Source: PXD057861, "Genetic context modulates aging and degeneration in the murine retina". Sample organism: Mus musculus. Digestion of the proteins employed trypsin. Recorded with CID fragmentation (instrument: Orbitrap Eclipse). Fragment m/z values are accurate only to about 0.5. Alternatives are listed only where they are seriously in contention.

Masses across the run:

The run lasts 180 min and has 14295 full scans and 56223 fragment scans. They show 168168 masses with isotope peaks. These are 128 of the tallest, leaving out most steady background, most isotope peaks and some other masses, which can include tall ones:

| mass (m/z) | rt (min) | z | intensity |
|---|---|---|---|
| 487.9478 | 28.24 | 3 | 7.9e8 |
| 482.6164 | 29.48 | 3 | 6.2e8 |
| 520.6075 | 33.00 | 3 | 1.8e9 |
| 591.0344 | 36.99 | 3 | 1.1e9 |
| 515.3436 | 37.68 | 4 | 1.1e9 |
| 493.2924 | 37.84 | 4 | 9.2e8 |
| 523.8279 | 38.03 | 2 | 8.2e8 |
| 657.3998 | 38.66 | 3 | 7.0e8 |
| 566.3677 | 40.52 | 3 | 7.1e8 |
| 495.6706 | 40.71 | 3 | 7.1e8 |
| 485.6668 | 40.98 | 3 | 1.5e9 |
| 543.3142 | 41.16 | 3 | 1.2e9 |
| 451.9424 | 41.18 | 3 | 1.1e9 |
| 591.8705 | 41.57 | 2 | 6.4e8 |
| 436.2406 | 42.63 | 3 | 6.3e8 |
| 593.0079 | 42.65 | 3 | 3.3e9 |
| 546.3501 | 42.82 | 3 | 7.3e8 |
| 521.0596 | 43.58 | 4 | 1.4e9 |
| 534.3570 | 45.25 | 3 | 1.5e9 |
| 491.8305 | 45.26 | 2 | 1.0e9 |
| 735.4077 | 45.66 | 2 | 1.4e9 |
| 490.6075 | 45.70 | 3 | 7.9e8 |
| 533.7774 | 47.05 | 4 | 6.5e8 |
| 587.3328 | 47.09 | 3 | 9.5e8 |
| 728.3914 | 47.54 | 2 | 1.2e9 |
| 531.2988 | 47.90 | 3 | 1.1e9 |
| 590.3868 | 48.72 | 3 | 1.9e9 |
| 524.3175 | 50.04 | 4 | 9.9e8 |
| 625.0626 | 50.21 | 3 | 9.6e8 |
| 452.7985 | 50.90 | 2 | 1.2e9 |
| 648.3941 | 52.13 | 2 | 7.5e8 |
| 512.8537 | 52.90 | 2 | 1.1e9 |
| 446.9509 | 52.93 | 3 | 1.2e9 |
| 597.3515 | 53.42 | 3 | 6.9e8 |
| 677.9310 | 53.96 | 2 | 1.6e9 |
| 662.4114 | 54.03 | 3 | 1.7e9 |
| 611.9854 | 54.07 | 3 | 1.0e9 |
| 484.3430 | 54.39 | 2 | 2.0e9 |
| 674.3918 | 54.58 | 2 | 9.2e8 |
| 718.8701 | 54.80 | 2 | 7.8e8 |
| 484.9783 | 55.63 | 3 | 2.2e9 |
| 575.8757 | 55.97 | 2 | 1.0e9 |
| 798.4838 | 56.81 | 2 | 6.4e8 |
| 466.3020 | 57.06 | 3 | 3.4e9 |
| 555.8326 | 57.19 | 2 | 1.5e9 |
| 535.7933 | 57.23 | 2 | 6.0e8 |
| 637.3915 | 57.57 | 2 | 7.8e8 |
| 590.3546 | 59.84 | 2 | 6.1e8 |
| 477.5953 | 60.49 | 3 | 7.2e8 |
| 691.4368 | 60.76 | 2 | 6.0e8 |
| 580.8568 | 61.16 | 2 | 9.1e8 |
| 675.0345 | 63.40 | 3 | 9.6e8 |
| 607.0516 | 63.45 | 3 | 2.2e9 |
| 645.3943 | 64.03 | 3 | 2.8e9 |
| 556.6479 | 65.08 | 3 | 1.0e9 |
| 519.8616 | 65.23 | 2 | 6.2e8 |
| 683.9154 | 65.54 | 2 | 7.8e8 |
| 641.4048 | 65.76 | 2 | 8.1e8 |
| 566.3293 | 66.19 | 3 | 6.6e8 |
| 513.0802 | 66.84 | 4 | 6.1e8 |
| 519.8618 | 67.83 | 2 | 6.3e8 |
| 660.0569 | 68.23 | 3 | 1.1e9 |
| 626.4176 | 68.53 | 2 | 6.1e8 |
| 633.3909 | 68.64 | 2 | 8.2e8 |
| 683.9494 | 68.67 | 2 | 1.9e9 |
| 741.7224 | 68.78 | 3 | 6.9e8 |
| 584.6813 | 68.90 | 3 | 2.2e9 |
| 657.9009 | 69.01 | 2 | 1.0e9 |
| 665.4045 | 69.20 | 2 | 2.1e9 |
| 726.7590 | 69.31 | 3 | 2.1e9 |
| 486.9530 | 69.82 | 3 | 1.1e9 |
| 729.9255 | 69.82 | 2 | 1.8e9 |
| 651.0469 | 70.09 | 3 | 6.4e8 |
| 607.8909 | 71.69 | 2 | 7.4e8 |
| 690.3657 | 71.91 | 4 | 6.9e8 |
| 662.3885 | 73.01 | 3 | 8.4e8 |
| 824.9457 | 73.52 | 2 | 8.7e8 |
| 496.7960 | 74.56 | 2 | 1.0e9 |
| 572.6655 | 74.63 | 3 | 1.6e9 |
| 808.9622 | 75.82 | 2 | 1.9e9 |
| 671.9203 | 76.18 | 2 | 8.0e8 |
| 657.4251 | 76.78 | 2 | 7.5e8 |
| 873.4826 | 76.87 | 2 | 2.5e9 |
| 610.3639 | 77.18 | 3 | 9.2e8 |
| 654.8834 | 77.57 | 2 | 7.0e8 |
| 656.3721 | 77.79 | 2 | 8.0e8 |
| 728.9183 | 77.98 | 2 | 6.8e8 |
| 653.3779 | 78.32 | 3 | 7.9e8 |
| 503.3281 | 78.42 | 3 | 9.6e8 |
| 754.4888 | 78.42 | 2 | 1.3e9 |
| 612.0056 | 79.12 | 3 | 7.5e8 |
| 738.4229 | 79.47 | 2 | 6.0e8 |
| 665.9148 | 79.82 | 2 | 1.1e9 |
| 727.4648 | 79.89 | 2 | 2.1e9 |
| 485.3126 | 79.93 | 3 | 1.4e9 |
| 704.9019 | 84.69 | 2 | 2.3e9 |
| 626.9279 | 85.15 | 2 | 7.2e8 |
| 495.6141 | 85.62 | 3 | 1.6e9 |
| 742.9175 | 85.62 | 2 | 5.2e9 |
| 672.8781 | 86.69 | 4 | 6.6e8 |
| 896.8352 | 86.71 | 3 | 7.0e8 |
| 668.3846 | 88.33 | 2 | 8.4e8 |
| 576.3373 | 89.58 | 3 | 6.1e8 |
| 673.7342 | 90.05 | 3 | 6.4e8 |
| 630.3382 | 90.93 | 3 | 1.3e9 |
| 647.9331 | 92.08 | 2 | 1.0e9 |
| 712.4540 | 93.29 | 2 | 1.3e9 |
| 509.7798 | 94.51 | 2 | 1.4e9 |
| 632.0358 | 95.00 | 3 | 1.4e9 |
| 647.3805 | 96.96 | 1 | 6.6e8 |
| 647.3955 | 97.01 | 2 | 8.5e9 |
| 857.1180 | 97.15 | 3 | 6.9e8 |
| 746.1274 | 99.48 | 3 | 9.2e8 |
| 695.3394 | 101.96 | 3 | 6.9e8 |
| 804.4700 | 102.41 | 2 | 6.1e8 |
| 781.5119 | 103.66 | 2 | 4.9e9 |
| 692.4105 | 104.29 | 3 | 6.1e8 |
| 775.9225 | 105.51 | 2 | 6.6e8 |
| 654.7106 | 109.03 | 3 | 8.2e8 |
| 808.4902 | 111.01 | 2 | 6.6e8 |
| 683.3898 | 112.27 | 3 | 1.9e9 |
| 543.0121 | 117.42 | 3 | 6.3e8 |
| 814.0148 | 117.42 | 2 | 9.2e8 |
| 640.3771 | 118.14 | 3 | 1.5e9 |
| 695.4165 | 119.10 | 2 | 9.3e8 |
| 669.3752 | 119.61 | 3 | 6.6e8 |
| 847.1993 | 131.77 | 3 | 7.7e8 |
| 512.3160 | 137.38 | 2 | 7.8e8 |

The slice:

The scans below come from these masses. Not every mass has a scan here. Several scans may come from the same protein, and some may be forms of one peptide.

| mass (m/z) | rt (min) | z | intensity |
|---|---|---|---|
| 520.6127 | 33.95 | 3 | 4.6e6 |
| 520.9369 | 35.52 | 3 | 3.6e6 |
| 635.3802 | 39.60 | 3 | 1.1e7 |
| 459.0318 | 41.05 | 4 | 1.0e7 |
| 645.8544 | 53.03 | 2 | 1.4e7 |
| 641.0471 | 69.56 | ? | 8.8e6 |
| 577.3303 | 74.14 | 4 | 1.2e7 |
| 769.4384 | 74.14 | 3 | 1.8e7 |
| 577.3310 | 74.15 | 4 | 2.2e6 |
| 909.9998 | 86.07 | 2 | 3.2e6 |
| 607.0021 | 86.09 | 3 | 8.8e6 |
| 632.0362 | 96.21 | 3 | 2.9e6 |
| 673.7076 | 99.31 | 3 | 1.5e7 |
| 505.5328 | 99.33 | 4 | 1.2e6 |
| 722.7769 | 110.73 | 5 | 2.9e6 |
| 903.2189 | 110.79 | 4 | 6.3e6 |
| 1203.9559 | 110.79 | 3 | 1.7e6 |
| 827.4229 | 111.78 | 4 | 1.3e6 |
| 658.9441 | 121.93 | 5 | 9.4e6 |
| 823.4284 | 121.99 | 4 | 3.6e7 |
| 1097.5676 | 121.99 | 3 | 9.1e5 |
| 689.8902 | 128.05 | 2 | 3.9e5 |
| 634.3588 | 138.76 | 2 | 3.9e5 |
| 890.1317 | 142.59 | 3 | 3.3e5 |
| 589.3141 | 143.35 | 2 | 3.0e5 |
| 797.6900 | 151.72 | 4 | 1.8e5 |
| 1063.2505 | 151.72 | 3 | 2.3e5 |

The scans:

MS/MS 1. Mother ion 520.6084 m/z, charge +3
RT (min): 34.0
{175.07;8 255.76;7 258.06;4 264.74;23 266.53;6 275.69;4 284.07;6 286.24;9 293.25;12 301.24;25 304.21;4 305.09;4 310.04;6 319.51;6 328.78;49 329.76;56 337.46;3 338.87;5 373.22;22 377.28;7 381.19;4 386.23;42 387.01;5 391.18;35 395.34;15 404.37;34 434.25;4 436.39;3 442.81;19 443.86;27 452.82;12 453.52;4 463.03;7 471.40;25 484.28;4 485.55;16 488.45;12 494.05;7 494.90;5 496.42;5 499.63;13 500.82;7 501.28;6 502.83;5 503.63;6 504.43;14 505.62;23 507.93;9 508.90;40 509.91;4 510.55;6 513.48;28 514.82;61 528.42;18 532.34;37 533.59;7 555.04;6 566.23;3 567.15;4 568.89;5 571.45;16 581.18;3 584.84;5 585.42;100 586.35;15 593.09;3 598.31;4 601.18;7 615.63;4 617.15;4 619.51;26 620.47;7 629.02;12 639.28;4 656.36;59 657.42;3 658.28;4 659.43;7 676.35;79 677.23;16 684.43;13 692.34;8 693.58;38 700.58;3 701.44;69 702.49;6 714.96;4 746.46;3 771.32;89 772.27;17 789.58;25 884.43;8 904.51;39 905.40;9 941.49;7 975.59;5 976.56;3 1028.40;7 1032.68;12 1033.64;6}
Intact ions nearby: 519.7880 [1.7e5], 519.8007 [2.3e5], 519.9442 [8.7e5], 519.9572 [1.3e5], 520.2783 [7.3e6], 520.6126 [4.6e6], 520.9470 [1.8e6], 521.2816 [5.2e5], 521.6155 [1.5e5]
Explained peaks:
175.07,y1 +R
304.21,y2 +E
391.18,y3 +S
528.42,y4 +H
264.74,y4++
293.25,y5++ +G
656.36,y6 +A
328.78,y6++
771.32,y7 +D
386.23,y7++
884.43,y8 +L
442.81,y8++
941.49,y9 +G
471.40,y9++
1028.40,y10 +S
404.37,b1 +[+304.2071]-V
532.34,b2 +Q
619.51,b3 +S
676.35,b4 +G
789.58,b5 +L
904.51,b6 +D
452.82,b6++
975.59,b7 +A
488.45,b7++
1032.68,b8 +G
629.02,b10++ +HS
693.58,b11++ +E
286.24,y2-H2O
373.22,y3-H2O
659.43,b4-NH3
443.86,b6-H2O++
507.93,b8-H2O++
684.43,b11-H2O++
504.43,a2
585.42,y5 or b9++
620.47,b3 13C
657.42,y6 13C
677.23,b4 13C
772.27,y7 13C
905.40,b6 13C
976.56,b7 13C
1033.64,b8 13C
Candidate peptides:
  [+304.2071]-VQSGLDAGHSER (confidence 99%)
From: Alpha-crystallin A chain (Cryaa, P24622)

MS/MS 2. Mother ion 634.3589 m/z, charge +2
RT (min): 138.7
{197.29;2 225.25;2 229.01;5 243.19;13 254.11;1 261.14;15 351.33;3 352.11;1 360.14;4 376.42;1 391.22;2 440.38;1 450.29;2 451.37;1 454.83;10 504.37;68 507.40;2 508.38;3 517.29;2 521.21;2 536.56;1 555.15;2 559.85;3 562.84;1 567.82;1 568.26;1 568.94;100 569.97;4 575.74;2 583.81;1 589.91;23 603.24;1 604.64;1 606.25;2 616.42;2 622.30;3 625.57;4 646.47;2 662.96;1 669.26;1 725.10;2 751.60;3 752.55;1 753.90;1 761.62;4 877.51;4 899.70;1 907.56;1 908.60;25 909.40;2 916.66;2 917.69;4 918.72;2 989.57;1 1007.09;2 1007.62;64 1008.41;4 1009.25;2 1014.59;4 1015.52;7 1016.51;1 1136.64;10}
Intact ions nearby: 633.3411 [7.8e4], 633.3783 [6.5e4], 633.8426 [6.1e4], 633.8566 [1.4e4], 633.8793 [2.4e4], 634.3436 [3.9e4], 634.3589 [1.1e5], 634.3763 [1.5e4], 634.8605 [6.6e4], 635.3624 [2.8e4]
Explained peaks:
261.14,y2 +EI
360.14,y3 +V
622.30,y5 +DF
517.29,b2 +[+304.2071]-VL
646.47,b3 +E
761.62,b4 +D
908.60,b5 +F
1007.62,b6 +V
1136.64,b7 +E
243.19,y2-H2O
625.57,p-H2O++
909.40,b5 13C
Candidate peptides:
  [+304.2071]-VLEDFVEI (confidence 99%)
From: Alpha-crystallin A chain (Cryaa, P24622)

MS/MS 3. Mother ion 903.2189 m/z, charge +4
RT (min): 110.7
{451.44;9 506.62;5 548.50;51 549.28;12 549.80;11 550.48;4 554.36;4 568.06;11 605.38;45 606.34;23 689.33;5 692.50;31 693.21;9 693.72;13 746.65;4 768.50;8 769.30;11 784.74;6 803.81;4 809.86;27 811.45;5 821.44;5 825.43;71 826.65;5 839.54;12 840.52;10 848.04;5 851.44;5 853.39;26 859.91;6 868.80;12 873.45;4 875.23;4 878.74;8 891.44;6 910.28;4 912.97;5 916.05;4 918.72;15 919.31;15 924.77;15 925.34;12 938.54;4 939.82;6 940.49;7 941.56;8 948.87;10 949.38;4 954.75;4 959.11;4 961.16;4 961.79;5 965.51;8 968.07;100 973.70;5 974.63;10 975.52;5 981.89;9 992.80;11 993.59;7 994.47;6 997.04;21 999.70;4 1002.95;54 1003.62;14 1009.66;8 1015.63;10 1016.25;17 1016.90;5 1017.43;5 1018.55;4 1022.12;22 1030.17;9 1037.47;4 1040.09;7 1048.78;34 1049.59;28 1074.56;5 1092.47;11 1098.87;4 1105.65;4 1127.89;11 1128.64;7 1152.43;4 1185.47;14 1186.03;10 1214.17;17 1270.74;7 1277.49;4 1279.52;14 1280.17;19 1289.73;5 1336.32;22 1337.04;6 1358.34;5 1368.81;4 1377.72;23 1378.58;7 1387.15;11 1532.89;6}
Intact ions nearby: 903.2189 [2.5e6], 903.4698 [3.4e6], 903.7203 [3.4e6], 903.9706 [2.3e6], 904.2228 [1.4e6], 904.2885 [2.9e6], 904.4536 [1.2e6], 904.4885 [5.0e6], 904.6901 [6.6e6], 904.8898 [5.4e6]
Explained peaks:
451.44,y1 +K[+304.2071]
548.50,y2 +P
605.38,y3 +G
692.50,y4 +S
839.54,y5 +F
940.49,y6 +T
981.89,y16++
568.06,b7++
1377.72,b9 +DQ
768.50,b11++ +SA
825.43,b12++ +L
868.80,b13++ +S
948.87,b14++ +C[+57.0215]
1048.78,b16++ +SL
1092.47,b17++ +S
1127.89,b18++ +A
1185.47,b19++ +D
1378.58,b9 13C
Candidate peptides:
  [+304.2071]-YRLPSNVDQSALSC[+57.0215]SLSADGMLTFSGPK[+304.2071] (confidence 99%)
From: Alpha-crystallin A chain (Cryaa, P24622)

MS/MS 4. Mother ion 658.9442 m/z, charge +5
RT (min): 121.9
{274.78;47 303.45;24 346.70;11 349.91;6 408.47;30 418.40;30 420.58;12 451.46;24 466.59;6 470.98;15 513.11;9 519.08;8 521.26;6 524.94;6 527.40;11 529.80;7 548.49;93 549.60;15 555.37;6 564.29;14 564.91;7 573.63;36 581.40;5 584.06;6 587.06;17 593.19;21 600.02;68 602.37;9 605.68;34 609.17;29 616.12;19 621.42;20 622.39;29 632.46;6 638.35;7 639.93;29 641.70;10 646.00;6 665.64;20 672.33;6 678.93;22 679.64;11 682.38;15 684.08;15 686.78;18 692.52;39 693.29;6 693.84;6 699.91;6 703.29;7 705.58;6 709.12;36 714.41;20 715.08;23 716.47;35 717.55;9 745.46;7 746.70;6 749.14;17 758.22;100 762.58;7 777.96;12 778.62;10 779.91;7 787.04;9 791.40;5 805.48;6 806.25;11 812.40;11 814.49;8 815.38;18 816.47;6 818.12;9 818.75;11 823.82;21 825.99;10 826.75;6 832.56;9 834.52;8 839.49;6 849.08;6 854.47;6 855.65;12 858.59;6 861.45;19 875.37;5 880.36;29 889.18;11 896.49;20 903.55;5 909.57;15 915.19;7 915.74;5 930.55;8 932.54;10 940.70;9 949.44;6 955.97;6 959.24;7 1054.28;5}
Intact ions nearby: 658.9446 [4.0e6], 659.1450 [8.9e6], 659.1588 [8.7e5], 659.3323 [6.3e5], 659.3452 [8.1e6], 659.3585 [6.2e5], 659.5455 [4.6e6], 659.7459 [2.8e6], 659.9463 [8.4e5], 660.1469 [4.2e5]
Relative to scan 3, this peptide measures about 319.16 Da lighter. Shared peaks include that scan's y1, y2, y3, y4, y5 and y6. Moved by the same mass, divided by the ion's charge: scan 3's b7++ to 408.47 (b5++ here), b13++ to 709.12 (b11++ here), b16++ to 889.18 (b14++ here), b17++ to 932.54 (b15++ here).
Explained peaks:
451.46,y1 +K[+304.2071]
548.49,y2 +P
274.78,y2++
605.68,y3 +G
303.45,y3++
692.52,y4 +S
839.49,y5 +F
420.58,y5++
940.70,y6 +T
470.98,y6++
527.40,y7++ +L
621.42,y9++ +GM
678.93,y10++ +D
758.22,y12++ +SA
814.49,y13++ +L
418.40,b1 +[+304.2071]-L
716.47,b4 +PSN
408.47,b5++ +V
930.55,b6 +D
573.63,b8++ +QS
709.12,b11++ +ALS
832.56,b13++ +C[+57.0215]S
889.18,b14++ +L
932.54,b15++ +S
549.60,y2 13C
717.55,b4 13C
Candidate peptides:
  [+304.2071]-LPSNVDQSALSC[+57.0215]SLSADGMLTFSGPK[+304.2071] (confidence 99%)
From: Alpha-crystallin A chain (Cryaa, P24622)

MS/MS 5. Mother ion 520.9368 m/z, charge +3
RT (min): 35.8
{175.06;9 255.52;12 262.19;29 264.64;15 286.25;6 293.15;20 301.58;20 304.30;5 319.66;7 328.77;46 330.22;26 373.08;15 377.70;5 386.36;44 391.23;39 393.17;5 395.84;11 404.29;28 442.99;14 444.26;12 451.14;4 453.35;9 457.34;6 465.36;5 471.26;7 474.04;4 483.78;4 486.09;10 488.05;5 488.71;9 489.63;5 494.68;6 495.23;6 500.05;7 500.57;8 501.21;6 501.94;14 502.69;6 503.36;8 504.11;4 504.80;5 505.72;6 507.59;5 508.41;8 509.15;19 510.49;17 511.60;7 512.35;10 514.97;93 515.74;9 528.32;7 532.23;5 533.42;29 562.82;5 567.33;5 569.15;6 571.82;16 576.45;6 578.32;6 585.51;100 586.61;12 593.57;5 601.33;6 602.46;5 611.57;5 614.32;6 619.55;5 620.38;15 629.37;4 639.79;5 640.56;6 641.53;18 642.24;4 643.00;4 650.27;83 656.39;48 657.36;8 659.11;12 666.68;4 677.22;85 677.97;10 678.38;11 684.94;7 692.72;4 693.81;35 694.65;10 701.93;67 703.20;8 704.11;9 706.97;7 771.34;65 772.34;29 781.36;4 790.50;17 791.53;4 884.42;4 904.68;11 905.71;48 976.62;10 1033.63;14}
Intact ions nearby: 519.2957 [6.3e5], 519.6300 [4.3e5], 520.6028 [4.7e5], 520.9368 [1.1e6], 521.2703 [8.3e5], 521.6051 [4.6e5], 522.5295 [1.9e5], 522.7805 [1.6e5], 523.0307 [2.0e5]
Compared with scan 1, this peptide measures about 0.99 Da heavier. The peaks in common include that scan's y5++, y6, y6++, y7, y7++, y8, y8++ and y9++.
Explained peaks:
175.06,y1 +R
304.30,y2 +E
391.23,y3 +S
528.32,y4 +H
264.64,y4++
293.15,y5++ +G
656.39,y6 +A
328.77,y6++
771.34,y7 +D
386.36,y7++
884.42,y8 +L
442.99,y8++
471.26,y9++ +G
404.29,b1 +[+304.2071]-V
533.42,b2 +Q[+0.9840]
620.38,b3 +S
790.50,b5 +GL
453.35,b6++ +D
976.62,b7 +A
488.71,b7++
1033.63,b8 +G
629.37,b10++ +HS
693.81,b11++ +E
567.33,y5-H2O
444.26,b6-H2O++
657.36,y6 13C
772.34,y7 13C
791.53,b5 13C
Candidate peptides:
  [+304.2071]-VQ[+0.9840]SGLDAGHSER (confidence 98%)
From: Alpha-crystallin A chain (Cryaa, P24622)

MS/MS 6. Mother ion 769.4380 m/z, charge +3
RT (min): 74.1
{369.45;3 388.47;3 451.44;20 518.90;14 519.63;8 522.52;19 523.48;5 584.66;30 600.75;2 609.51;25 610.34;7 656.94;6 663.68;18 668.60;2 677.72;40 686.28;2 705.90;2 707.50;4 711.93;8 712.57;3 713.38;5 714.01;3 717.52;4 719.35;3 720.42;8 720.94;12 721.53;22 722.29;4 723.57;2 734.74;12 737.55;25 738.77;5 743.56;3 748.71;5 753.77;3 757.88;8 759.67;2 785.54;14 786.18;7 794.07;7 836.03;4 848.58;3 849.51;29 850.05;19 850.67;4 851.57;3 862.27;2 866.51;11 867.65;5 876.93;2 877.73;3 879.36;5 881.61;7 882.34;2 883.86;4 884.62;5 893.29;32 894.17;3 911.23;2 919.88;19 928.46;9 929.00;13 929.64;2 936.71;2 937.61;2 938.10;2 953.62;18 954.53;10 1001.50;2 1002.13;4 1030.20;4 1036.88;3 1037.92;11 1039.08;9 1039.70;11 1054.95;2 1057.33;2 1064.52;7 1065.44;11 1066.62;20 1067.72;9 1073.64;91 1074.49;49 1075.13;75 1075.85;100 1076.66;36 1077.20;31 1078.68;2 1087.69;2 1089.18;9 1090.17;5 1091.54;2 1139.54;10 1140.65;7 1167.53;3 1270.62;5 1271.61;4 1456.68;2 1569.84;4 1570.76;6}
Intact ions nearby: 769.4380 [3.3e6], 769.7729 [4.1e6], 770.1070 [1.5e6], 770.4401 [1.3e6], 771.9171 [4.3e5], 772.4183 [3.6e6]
Explained peaks:
451.44,y1 +K[+304.2071]
522.52,y2 +A
609.51,y3 +S
737.55,y4 +Q
866.51,y5 +E
953.62,y6 +S
1569.84,y11
1036.88,b4
518.90,b4++
584.66,b5++ +M
677.72,b6++ +W
720.94,b7++ +S
893.29,b10++ +EQS
929.00,b11++ +A
848.58,y5-H2O
711.93,b7-H2O++
785.54,y11++ or b8++
849.51,b9++ or y5-NH3
523.48,y2 13C
610.34,y3 13C
867.65,y5 13C
954.53,y6 13C
Candidate peptides:
  [+304.2071]-K[+304.2071]LGEMWSEQSAK[+304.2071] (confidence 99%)
From: High mobility group protein B2 (Hmgb2, P30681)

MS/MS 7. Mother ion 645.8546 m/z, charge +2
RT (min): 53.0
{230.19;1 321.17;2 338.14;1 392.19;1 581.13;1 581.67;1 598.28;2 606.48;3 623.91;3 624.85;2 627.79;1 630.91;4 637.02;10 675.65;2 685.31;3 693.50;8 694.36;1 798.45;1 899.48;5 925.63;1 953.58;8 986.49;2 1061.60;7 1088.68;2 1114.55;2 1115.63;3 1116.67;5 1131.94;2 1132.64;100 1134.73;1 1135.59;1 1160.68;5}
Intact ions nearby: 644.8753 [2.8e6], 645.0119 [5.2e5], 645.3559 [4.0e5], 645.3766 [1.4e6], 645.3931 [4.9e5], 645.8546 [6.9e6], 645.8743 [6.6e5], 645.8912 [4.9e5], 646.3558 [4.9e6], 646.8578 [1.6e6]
Explained peaks:
685.31,y5
899.48,y7 +TI
606.48,b3 +[+304.2071]-STI
693.50,b4 +S
953.58,b6 +PY
1116.67,b7 +Y
637.02,p-H2O++
694.36,b4 13C
Candidate peptides:
  [+304.2071]-STISPYYR (confidence 99%)
From: Alpha-crystallin A chain (Cryaa, P24622)

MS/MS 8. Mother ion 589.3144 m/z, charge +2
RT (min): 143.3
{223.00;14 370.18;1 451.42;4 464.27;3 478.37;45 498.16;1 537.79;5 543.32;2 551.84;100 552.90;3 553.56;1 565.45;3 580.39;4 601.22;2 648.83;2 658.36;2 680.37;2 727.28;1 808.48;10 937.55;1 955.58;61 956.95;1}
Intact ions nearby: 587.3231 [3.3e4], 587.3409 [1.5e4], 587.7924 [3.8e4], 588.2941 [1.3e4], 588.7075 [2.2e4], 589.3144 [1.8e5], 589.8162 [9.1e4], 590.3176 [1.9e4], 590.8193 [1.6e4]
Explained peaks:
223.00,y2 +FG
370.18,y3 +F
565.45,b2 +[+304.2071]-LF
680.37,b3 +D
808.48,b4 +Q
955.58,b5 +F
937.55,b5-H2O
580.39,p-H2O++
Candidate peptides:
  [+304.2071]-LFDQFFG (confidence 98%)
From: Alpha-crystallin A chain (Cryaa, P24622) (or a close relative)

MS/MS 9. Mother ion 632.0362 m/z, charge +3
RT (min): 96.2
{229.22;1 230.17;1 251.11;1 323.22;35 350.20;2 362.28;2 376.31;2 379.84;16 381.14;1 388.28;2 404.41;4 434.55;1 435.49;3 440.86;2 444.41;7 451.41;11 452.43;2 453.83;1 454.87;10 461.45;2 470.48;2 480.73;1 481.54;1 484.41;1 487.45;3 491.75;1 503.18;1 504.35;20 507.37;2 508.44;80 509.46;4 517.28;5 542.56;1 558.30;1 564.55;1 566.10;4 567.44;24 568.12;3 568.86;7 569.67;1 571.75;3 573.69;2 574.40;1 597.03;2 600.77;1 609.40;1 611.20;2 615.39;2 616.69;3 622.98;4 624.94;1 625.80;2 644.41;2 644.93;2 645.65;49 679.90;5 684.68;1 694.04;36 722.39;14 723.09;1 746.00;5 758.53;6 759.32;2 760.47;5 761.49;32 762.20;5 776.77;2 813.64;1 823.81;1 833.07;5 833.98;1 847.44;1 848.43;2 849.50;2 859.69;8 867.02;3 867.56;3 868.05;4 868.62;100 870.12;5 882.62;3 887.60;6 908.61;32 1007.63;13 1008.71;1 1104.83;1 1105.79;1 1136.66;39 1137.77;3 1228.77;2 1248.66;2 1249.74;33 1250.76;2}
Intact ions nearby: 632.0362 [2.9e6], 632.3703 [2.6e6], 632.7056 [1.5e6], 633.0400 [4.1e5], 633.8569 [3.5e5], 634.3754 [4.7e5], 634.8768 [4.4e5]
Relative to scan 2, this peptide measures about 626.38 Da heavier. Shared peaks include scan 2's b2, b4, b5, b6 and b7. Moved by the same mass: that scan's y2 to 887.60 (y5 here).
Explained peaks:
451.41,y1 +K[+304.2071]
508.44,y2 +G
645.65,y3 +H
323.22,y3++
758.53,y4 +I
379.84,y4++
887.60,y5 +E
444.41,y5++
567.44,y7++ +FV
746.00,y10++ +LED
404.41,b1 +[+304.2071]-V
517.28,b2 +L
761.49,b4 +ED
908.61,b5 +F
454.87,b5++
1007.63,b6 +V
504.35,b6++
1136.66,b7 +E
568.86,b7++
1249.74,b8 +I
694.04,b9++ +H
722.39,b10++ +G
376.31,a1
452.43,y1 13C
509.46,y2 13C
1008.71,b6 13C
1137.77,b7 13C
1250.76,b8 13C
Candidate peptides:
  [+304.2071]-VLEDFVEIHGK[+304.2071] (confidence 99%)
From: Alpha-crystallin A chain (Cryaa, P24622)

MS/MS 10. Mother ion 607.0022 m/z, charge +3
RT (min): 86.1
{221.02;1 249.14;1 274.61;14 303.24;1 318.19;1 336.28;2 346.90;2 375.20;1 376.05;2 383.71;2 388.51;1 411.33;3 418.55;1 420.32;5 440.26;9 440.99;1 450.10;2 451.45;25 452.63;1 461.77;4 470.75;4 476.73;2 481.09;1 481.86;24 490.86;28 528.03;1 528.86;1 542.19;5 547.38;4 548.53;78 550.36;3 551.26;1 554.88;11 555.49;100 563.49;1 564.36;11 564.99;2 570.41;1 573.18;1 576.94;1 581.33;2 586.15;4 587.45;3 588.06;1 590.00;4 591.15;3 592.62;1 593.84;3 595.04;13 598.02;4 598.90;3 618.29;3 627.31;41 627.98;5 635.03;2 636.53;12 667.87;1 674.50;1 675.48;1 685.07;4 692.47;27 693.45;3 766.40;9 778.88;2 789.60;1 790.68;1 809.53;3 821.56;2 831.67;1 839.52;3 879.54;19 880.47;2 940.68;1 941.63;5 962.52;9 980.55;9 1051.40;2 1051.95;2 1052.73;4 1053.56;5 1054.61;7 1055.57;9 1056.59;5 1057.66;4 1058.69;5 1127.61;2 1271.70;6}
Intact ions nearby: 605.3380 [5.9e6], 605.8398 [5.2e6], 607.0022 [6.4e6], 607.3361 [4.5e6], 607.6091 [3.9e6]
Compared with scan 4, this peptide measures about 1471.70 Da lighter. Recurring here: scan 4's y1, y2, y4, y5, y5++ and y6++.
Explained peaks:
451.45,y1 +K[+304.2071]
548.53,y2 +P
692.47,y4 +SG
839.52,y5 +F
420.32,y5++
470.75,y6++ +T
1053.56,y7 +L
766.40,b5
879.54,b6 +L
440.26,b6++
980.55,b7 +T
490.86,b7++
564.36,b8++ +F
1271.70,b10 +SG
636.53,b10++
685.07,b11++ +P
587.45,y3-H2O
821.56,y5-H2O
962.52,b7-H2O
481.86,b7-H2O++
555.49,b8-H2O++
627.31,b10-H2O++
550.36,a3
452.63,y1 13C
693.45,y4 13C
880.47,b6 13C
Candidate peptides:
  [+304.2071]-SADGMLTFSGPK[+304.2071] (confidence 99%)
From: Alpha-crystallin A chain (Cryaa, P24622)

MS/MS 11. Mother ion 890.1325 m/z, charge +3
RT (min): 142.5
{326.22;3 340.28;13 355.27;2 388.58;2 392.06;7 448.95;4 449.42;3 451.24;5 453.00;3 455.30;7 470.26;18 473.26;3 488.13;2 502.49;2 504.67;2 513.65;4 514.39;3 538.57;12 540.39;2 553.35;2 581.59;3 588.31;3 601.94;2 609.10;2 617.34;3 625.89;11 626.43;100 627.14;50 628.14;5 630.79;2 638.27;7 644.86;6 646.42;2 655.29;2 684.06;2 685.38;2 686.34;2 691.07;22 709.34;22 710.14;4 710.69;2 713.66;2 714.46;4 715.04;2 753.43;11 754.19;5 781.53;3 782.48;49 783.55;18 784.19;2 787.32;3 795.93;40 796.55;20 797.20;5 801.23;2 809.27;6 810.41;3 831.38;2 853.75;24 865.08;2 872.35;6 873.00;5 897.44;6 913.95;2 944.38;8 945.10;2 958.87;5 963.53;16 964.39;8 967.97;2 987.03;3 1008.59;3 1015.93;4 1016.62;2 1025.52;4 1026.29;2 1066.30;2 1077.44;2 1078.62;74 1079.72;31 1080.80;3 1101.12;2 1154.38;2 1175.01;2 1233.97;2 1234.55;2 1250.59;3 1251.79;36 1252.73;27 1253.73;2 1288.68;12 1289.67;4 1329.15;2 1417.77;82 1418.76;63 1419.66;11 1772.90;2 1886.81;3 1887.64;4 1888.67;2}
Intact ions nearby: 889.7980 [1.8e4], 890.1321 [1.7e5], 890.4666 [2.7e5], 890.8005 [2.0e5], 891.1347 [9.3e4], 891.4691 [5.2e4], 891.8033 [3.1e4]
Explained peaks:
451.24,y1 +K[+304.2071]
538.57,y2 +S
782.48,y4 +PF
897.44,y5 +D
449.42,y5++
1025.52,y6 +Q
1251.79,y8 +PE
626.43,y8++
691.07,y9++ +E
795.93,y11++ +PL
853.75,y12++ +D
638.27,b2 +[+304.2071]-WF
753.43,b3 +D
963.53,b5 +PL
1078.62,b6 +D
1288.68,b8 +PL
644.86,b8++
1417.77,b9 +E
709.34,b9++
1886.81,b13
944.38,b13++
1008.59,y6-NH3
617.34,y8-H2O++
783.55,y4 13C
964.39,b5 13C
1079.72,b6 13C
1252.73,y8 13C
1289.67,b8 13C
1418.76,b9 13C
1887.64,b13 13C
Candidate peptides:
  [+304.2071]-WFDPLDPLEPEQDPFSK[+304.2071] (confidence 99%)
From: Signal-induced proliferation-associated 1-like protein 3 (Sipa1l3, G3X9J0)

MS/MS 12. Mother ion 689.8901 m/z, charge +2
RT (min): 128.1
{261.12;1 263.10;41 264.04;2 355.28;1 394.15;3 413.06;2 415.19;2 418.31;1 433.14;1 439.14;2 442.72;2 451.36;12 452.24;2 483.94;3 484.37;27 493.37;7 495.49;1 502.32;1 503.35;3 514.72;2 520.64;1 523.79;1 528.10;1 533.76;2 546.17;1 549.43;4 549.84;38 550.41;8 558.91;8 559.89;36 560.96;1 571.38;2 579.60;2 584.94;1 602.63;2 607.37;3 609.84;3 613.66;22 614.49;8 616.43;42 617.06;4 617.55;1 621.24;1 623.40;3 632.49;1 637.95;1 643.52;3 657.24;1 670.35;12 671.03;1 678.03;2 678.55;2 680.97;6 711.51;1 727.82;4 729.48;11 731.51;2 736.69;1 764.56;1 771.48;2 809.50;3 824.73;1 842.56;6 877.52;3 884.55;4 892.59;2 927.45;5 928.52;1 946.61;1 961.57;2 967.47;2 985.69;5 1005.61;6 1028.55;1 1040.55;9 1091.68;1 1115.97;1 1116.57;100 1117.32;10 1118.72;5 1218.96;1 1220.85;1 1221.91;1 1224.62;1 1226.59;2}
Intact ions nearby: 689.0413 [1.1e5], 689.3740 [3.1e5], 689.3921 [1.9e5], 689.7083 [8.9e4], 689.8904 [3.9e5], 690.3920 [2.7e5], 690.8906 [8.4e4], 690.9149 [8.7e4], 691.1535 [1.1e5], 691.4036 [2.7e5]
Explained peaks:
263.10,y2 +PF
394.15,y3 +M
643.52,b3 +[+304.2071]-QPI
771.48,b4 +Q
884.55,b5 +I
985.69,b6 +T
1116.57,b7 +M
967.47,b6-H2O
680.97,p-H2O++
Candidate peptides:
  [+304.2071]-QPIQITMPF (confidence 98%)
From: CB1 cannabinoid receptor-interacting protein 1 (Cnrip1, Q5M8N0)

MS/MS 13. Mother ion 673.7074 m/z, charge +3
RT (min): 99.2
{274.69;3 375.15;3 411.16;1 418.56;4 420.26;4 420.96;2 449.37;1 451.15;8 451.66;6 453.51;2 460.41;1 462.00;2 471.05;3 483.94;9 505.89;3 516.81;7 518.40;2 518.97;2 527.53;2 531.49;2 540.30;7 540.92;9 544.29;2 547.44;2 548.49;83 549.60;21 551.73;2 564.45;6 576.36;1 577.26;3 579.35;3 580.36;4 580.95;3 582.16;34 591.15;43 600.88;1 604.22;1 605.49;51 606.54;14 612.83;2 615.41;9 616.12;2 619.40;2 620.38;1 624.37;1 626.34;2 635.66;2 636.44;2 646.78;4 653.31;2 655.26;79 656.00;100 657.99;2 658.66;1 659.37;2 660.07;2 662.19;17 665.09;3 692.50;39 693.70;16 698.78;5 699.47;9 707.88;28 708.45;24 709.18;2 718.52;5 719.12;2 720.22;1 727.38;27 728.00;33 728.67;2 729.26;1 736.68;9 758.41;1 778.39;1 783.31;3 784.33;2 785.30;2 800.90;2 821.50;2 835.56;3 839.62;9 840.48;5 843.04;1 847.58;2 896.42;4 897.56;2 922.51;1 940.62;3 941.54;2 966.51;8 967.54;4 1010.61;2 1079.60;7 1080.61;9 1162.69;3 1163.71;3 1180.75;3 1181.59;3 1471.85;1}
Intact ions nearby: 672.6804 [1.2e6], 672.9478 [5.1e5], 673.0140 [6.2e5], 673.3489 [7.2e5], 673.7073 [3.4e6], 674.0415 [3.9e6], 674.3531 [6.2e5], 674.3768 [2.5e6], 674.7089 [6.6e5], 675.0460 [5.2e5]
Compared with scan 10, the neutral mass is about 200.12 Da heavier. Shared peaks include scan 10's y2, y4, y5 and y6++. Shifted by that mass, divided by the ion's charge: scan 10's b5 to 966.51 (b7 here), b6 to 1079.60 (b8 here), b6++ to 540.30 (b8++ here), b7 to 1180.75 (b9 here), b7++ to 591.15 (b9++ here).
Explained peaks:
548.49,y2 +PK[+304.2071]
605.49,y3 +G
692.50,y4 +S
839.62,y5 +F
940.62,y6 +T
471.05,y6++
835.56,b6
966.51,b7 +M
483.94,b7++
1079.60,b8 +L
540.30,b8++
1180.75,b9 +T
591.15,b9++
707.88,b11++ +FS
1471.85,b12 +G
736.68,b12++
1162.69,b9-H2O
582.16,b9-H2O++
655.26,b10-H2O++
727.38,b12-H2O++
564.45,a3
549.60,y2 13C
606.54,y3 13C
840.48,y5 13C
941.54,y6 13C
967.54,b7 13C
Candidate peptides:
  [+304.2071]-SLSADGMLTFSGPK[+304.2071] (confidence 99%)
From: Alpha-crystallin A chain (Cryaa, P24622)

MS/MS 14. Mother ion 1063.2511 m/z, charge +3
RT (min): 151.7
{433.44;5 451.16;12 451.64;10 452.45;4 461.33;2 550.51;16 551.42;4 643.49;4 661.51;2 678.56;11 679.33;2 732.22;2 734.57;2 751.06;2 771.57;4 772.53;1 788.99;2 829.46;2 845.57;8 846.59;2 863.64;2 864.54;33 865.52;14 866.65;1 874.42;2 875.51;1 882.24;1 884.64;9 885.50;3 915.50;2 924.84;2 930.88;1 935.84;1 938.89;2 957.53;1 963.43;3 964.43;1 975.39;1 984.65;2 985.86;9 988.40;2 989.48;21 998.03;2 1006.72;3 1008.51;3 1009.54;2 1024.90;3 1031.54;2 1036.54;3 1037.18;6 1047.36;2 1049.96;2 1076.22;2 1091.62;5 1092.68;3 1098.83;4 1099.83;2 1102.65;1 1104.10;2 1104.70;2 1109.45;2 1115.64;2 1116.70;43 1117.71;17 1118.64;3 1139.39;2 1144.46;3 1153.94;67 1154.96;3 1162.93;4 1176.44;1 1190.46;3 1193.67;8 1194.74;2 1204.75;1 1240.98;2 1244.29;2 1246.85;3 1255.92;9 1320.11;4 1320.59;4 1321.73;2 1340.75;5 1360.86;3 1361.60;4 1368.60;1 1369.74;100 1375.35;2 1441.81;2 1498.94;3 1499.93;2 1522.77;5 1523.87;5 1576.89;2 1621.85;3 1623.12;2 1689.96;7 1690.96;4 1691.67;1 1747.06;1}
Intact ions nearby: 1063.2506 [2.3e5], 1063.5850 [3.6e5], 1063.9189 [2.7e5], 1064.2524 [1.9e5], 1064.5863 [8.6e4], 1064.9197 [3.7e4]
Against scan 12, this peptide measures about 1808.97 Da heavier. Recurring here: scan 12's b3, b4, b5, b6 and b7.
Explained peaks:
451.16,y1 +K[+304.2071]
550.51,y2 +V
678.56,y3 +Q
864.54,y4 +W
1193.67,y7 +ETV
1340.75,y8 +F
1498.94,y10 +GT
1036.54,y15++
643.49,b3 +[+304.2071]-QPI
771.57,b4 +Q
884.64,b5 +I
985.86,b6 +T
1116.70,b7 +M
1360.86,b9 +PF
1689.96,b12 +TDI
845.57,b12++
1162.93,b18++
1255.92,b19++ +W
1153.94,b18-H2O++
1246.85,b19-H2O++
551.42,y2 13C
772.53,b4 13C
865.52,y4 13C
885.50,b5 13C
1117.71,b7 13C
1194.74,y7 13C
1499.93,y10 13C
1690.96,b12 13C
Candidate peptides:
  [+304.2071]-QPIQITMPFTDIGTFETVWQVK[+304.2071] (confidence 99%)
From: CB1 cannabinoid receptor-interacting protein 1 (Cnrip1, Q5M8N0)

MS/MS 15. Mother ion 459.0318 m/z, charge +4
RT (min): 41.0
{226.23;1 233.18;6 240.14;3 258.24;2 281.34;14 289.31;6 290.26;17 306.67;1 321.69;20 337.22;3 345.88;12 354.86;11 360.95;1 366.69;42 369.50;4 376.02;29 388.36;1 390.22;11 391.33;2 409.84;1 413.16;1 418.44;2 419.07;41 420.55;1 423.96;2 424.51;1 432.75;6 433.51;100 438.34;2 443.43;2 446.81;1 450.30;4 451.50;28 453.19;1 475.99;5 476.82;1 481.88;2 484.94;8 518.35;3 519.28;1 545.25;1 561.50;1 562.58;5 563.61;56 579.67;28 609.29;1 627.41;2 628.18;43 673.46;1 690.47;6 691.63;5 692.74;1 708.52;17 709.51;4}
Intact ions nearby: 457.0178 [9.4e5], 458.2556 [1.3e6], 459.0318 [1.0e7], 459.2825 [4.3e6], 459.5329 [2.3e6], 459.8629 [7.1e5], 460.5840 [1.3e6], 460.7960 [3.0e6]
Explained peaks:
451.50,y1 +K[+304.2071]
579.67,y2 +Q
290.26,y2++
708.52,y3 +E
354.86,y3++
484.94,y5++ +PY
369.50,b1++ +[+304.2071]-K[+304.2071]
563.61,b4++ +QPY
628.18,b5++ +E
562.58,y2-NH3
690.47,y3-H2O
475.99,y5-H2O++
433.51,b2++ or y1-H2O
709.51,y3 13C
Candidate peptides:
  [+304.2071]-K[+304.2071]QPYEQK[+304.2071] (confidence 99%)
From: High mobility group protein B2 (Hmgb2, P30681)

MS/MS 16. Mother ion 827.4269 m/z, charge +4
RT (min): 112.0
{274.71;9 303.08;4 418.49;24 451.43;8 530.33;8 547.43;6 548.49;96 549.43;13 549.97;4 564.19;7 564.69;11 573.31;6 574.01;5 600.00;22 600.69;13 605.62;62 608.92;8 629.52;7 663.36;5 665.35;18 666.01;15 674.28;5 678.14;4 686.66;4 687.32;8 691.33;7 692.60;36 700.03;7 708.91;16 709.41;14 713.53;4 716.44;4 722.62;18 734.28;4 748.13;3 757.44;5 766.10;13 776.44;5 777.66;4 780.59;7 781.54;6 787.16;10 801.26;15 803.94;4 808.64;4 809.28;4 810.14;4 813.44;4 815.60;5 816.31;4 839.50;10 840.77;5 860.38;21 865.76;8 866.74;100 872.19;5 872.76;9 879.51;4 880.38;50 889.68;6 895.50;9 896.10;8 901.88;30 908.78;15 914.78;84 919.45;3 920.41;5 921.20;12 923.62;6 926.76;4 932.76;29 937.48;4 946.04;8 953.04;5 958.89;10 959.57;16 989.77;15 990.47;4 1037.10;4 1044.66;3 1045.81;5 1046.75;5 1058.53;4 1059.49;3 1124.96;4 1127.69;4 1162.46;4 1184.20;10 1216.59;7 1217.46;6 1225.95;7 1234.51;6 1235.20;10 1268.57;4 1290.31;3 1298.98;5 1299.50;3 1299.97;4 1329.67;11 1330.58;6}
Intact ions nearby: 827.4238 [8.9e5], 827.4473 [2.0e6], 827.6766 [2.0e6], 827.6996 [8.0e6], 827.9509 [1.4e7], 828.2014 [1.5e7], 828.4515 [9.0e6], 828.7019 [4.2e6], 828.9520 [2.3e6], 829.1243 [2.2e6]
Relative to scan 4, the neutral mass is about 15.99 Da heavier. Shared peaks include that scan's b1, b15++, y1, y2, y3, y4 and y5. Shifted by that mass, divided by the ion's charge: scan 4's y12++ to 766.10.
Explained peaks:
451.43,y1 +K[+304.2071]
548.49,y2 +P
605.62,y3 +G
692.60,y4 +S
839.50,y5 +F
722.62,y11++
766.10,y12++ +S
989.77,y16++
418.49,b1 +[+304.2071]-L
815.60,b5
932.76,b15++
1184.20,b20++
880.38,b14-H2O++
549.43,y2 13C
Candidate peptides:
  [+304.2071]-LPSNVDQSALSC[+57.0215]SLSADGM[+15.9949]LTFSGPK[+304.2071] (confidence 99%)
From: Alpha-crystallin A chain (Cryaa, P24622)

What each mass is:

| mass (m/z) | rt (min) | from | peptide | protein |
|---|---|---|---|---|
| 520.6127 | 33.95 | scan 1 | [+304.2071]-VQSGLDAGHSER | Cryaa |
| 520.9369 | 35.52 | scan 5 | [+304.2071]-VQ[+0.9840]SGLDAGHSER | Cryaa |
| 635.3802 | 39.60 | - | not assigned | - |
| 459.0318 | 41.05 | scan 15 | [+304.2071]-K[+304.2071]QPYEQK[+304.2071] | Hmgb2 |
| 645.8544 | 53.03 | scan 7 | [+304.2071]-STISPYYR | Cryaa |
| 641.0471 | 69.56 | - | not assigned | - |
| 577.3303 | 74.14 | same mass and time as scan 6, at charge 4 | [+304.2071]-K[+304.2071]LGEMWSEQSAK[+304.2071] | Hmgb2 |
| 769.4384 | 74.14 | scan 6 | [+304.2071]-K[+304.2071]LGEMWSEQSAK[+304.2071] | Hmgb2 |
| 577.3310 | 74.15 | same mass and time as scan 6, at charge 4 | [+304.2071]-K[+304.2071]LGEMWSEQSAK[+304.2071] | Hmgb2 |
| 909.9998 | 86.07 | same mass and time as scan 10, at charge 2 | [+304.2071]-SADGMLTFSGPK[+304.2071] | Cryaa |
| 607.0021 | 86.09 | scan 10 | [+304.2071]-SADGMLTFSGPK[+304.2071] | Cryaa |
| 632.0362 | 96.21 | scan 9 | [+304.2071]-VLEDFVEIHGK[+304.2071] | Cryaa |
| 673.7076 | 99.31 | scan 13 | [+304.2071]-SLSADGMLTFSGPK[+304.2071] | Cryaa |
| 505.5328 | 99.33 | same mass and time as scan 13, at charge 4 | [+304.2071]-SLSADGMLTFSGPK[+304.2071] | Cryaa |
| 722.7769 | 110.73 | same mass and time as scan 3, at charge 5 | [+304.2071]-YRLPSNVDQSALSC[+57.0215]SLSADGMLTFSGPK[+304.2071] | Cryaa |
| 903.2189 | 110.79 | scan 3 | [+304.2071]-YRLPSNVDQSALSC[+57.0215]SLSADGMLTFSGPK[+304.2071] | Cryaa |
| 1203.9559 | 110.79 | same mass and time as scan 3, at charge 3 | [+304.2071]-YRLPSNVDQSALSC[+57.0215]SLSADGMLTFSGPK[+304.2071] | Cryaa |
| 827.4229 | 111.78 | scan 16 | [+304.2071]-LPSNVDQSALSC[+57.0215]SLSADGM[+15.9949]LTFSGPK[+304.2071] | Cryaa |
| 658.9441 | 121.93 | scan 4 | [+304.2071]-LPSNVDQSALSC[+57.0215]SLSADGMLTFSGPK[+304.2071] | Cryaa |
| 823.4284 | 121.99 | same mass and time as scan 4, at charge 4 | [+304.2071]-LPSNVDQSALSC[+57.0215]SLSADGMLTFSGPK[+304.2071] | Cryaa |
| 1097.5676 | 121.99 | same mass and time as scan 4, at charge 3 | [+304.2071]-LPSNVDQSALSC[+57.0215]SLSADGMLTFSGPK[+304.2071] | Cryaa |
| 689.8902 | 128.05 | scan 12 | [+304.2071]-QPIQITMPF | Cnrip1 |
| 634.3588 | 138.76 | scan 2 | [+304.2071]-VLEDFVEI | Cryaa |
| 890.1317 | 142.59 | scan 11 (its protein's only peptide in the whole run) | [+304.2071]-WFDPLDPLEPEQDPFSK[+304.2071] | Sipa1l3 (rests on one peptide) |
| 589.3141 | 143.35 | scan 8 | [+304.2071]-LFDQFFG | Cryaa (or a close relative) |
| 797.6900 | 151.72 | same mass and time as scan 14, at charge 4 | [+304.2071]-QPIQITMPFTDIGTFETVWQVK[+304.2071] | Cnrip1 |
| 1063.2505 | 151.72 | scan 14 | [+304.2071]-QPIQITMPFTDIGTFETVWQVK[+304.2071] | Cnrip1 |

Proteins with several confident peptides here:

- Scans 1, 2, 3, 4, 5, 7, 8, 9, 10, 13 and 16: 9 peptides of Alpha-crystallin A chain (Cryaa, P24622). These scans cover residues 22-28, 42-49, 112-122 and 141-180 of its 196 residues. 1 of the peptides could also come from a close relative.
- Scans 6 and 15: 2 peptides of High mobility group protein B2 (Hmgb2, P30681). These scans cover residues 128-139 and 141-147 of its 210 residues.
- Scans 12 and 14: 2 peptides of CB1 cannabinoid receptor-interacting protein 1 (Cnrip1, Q5M8N0). These scans cover residues 103-124 of its 164 residues.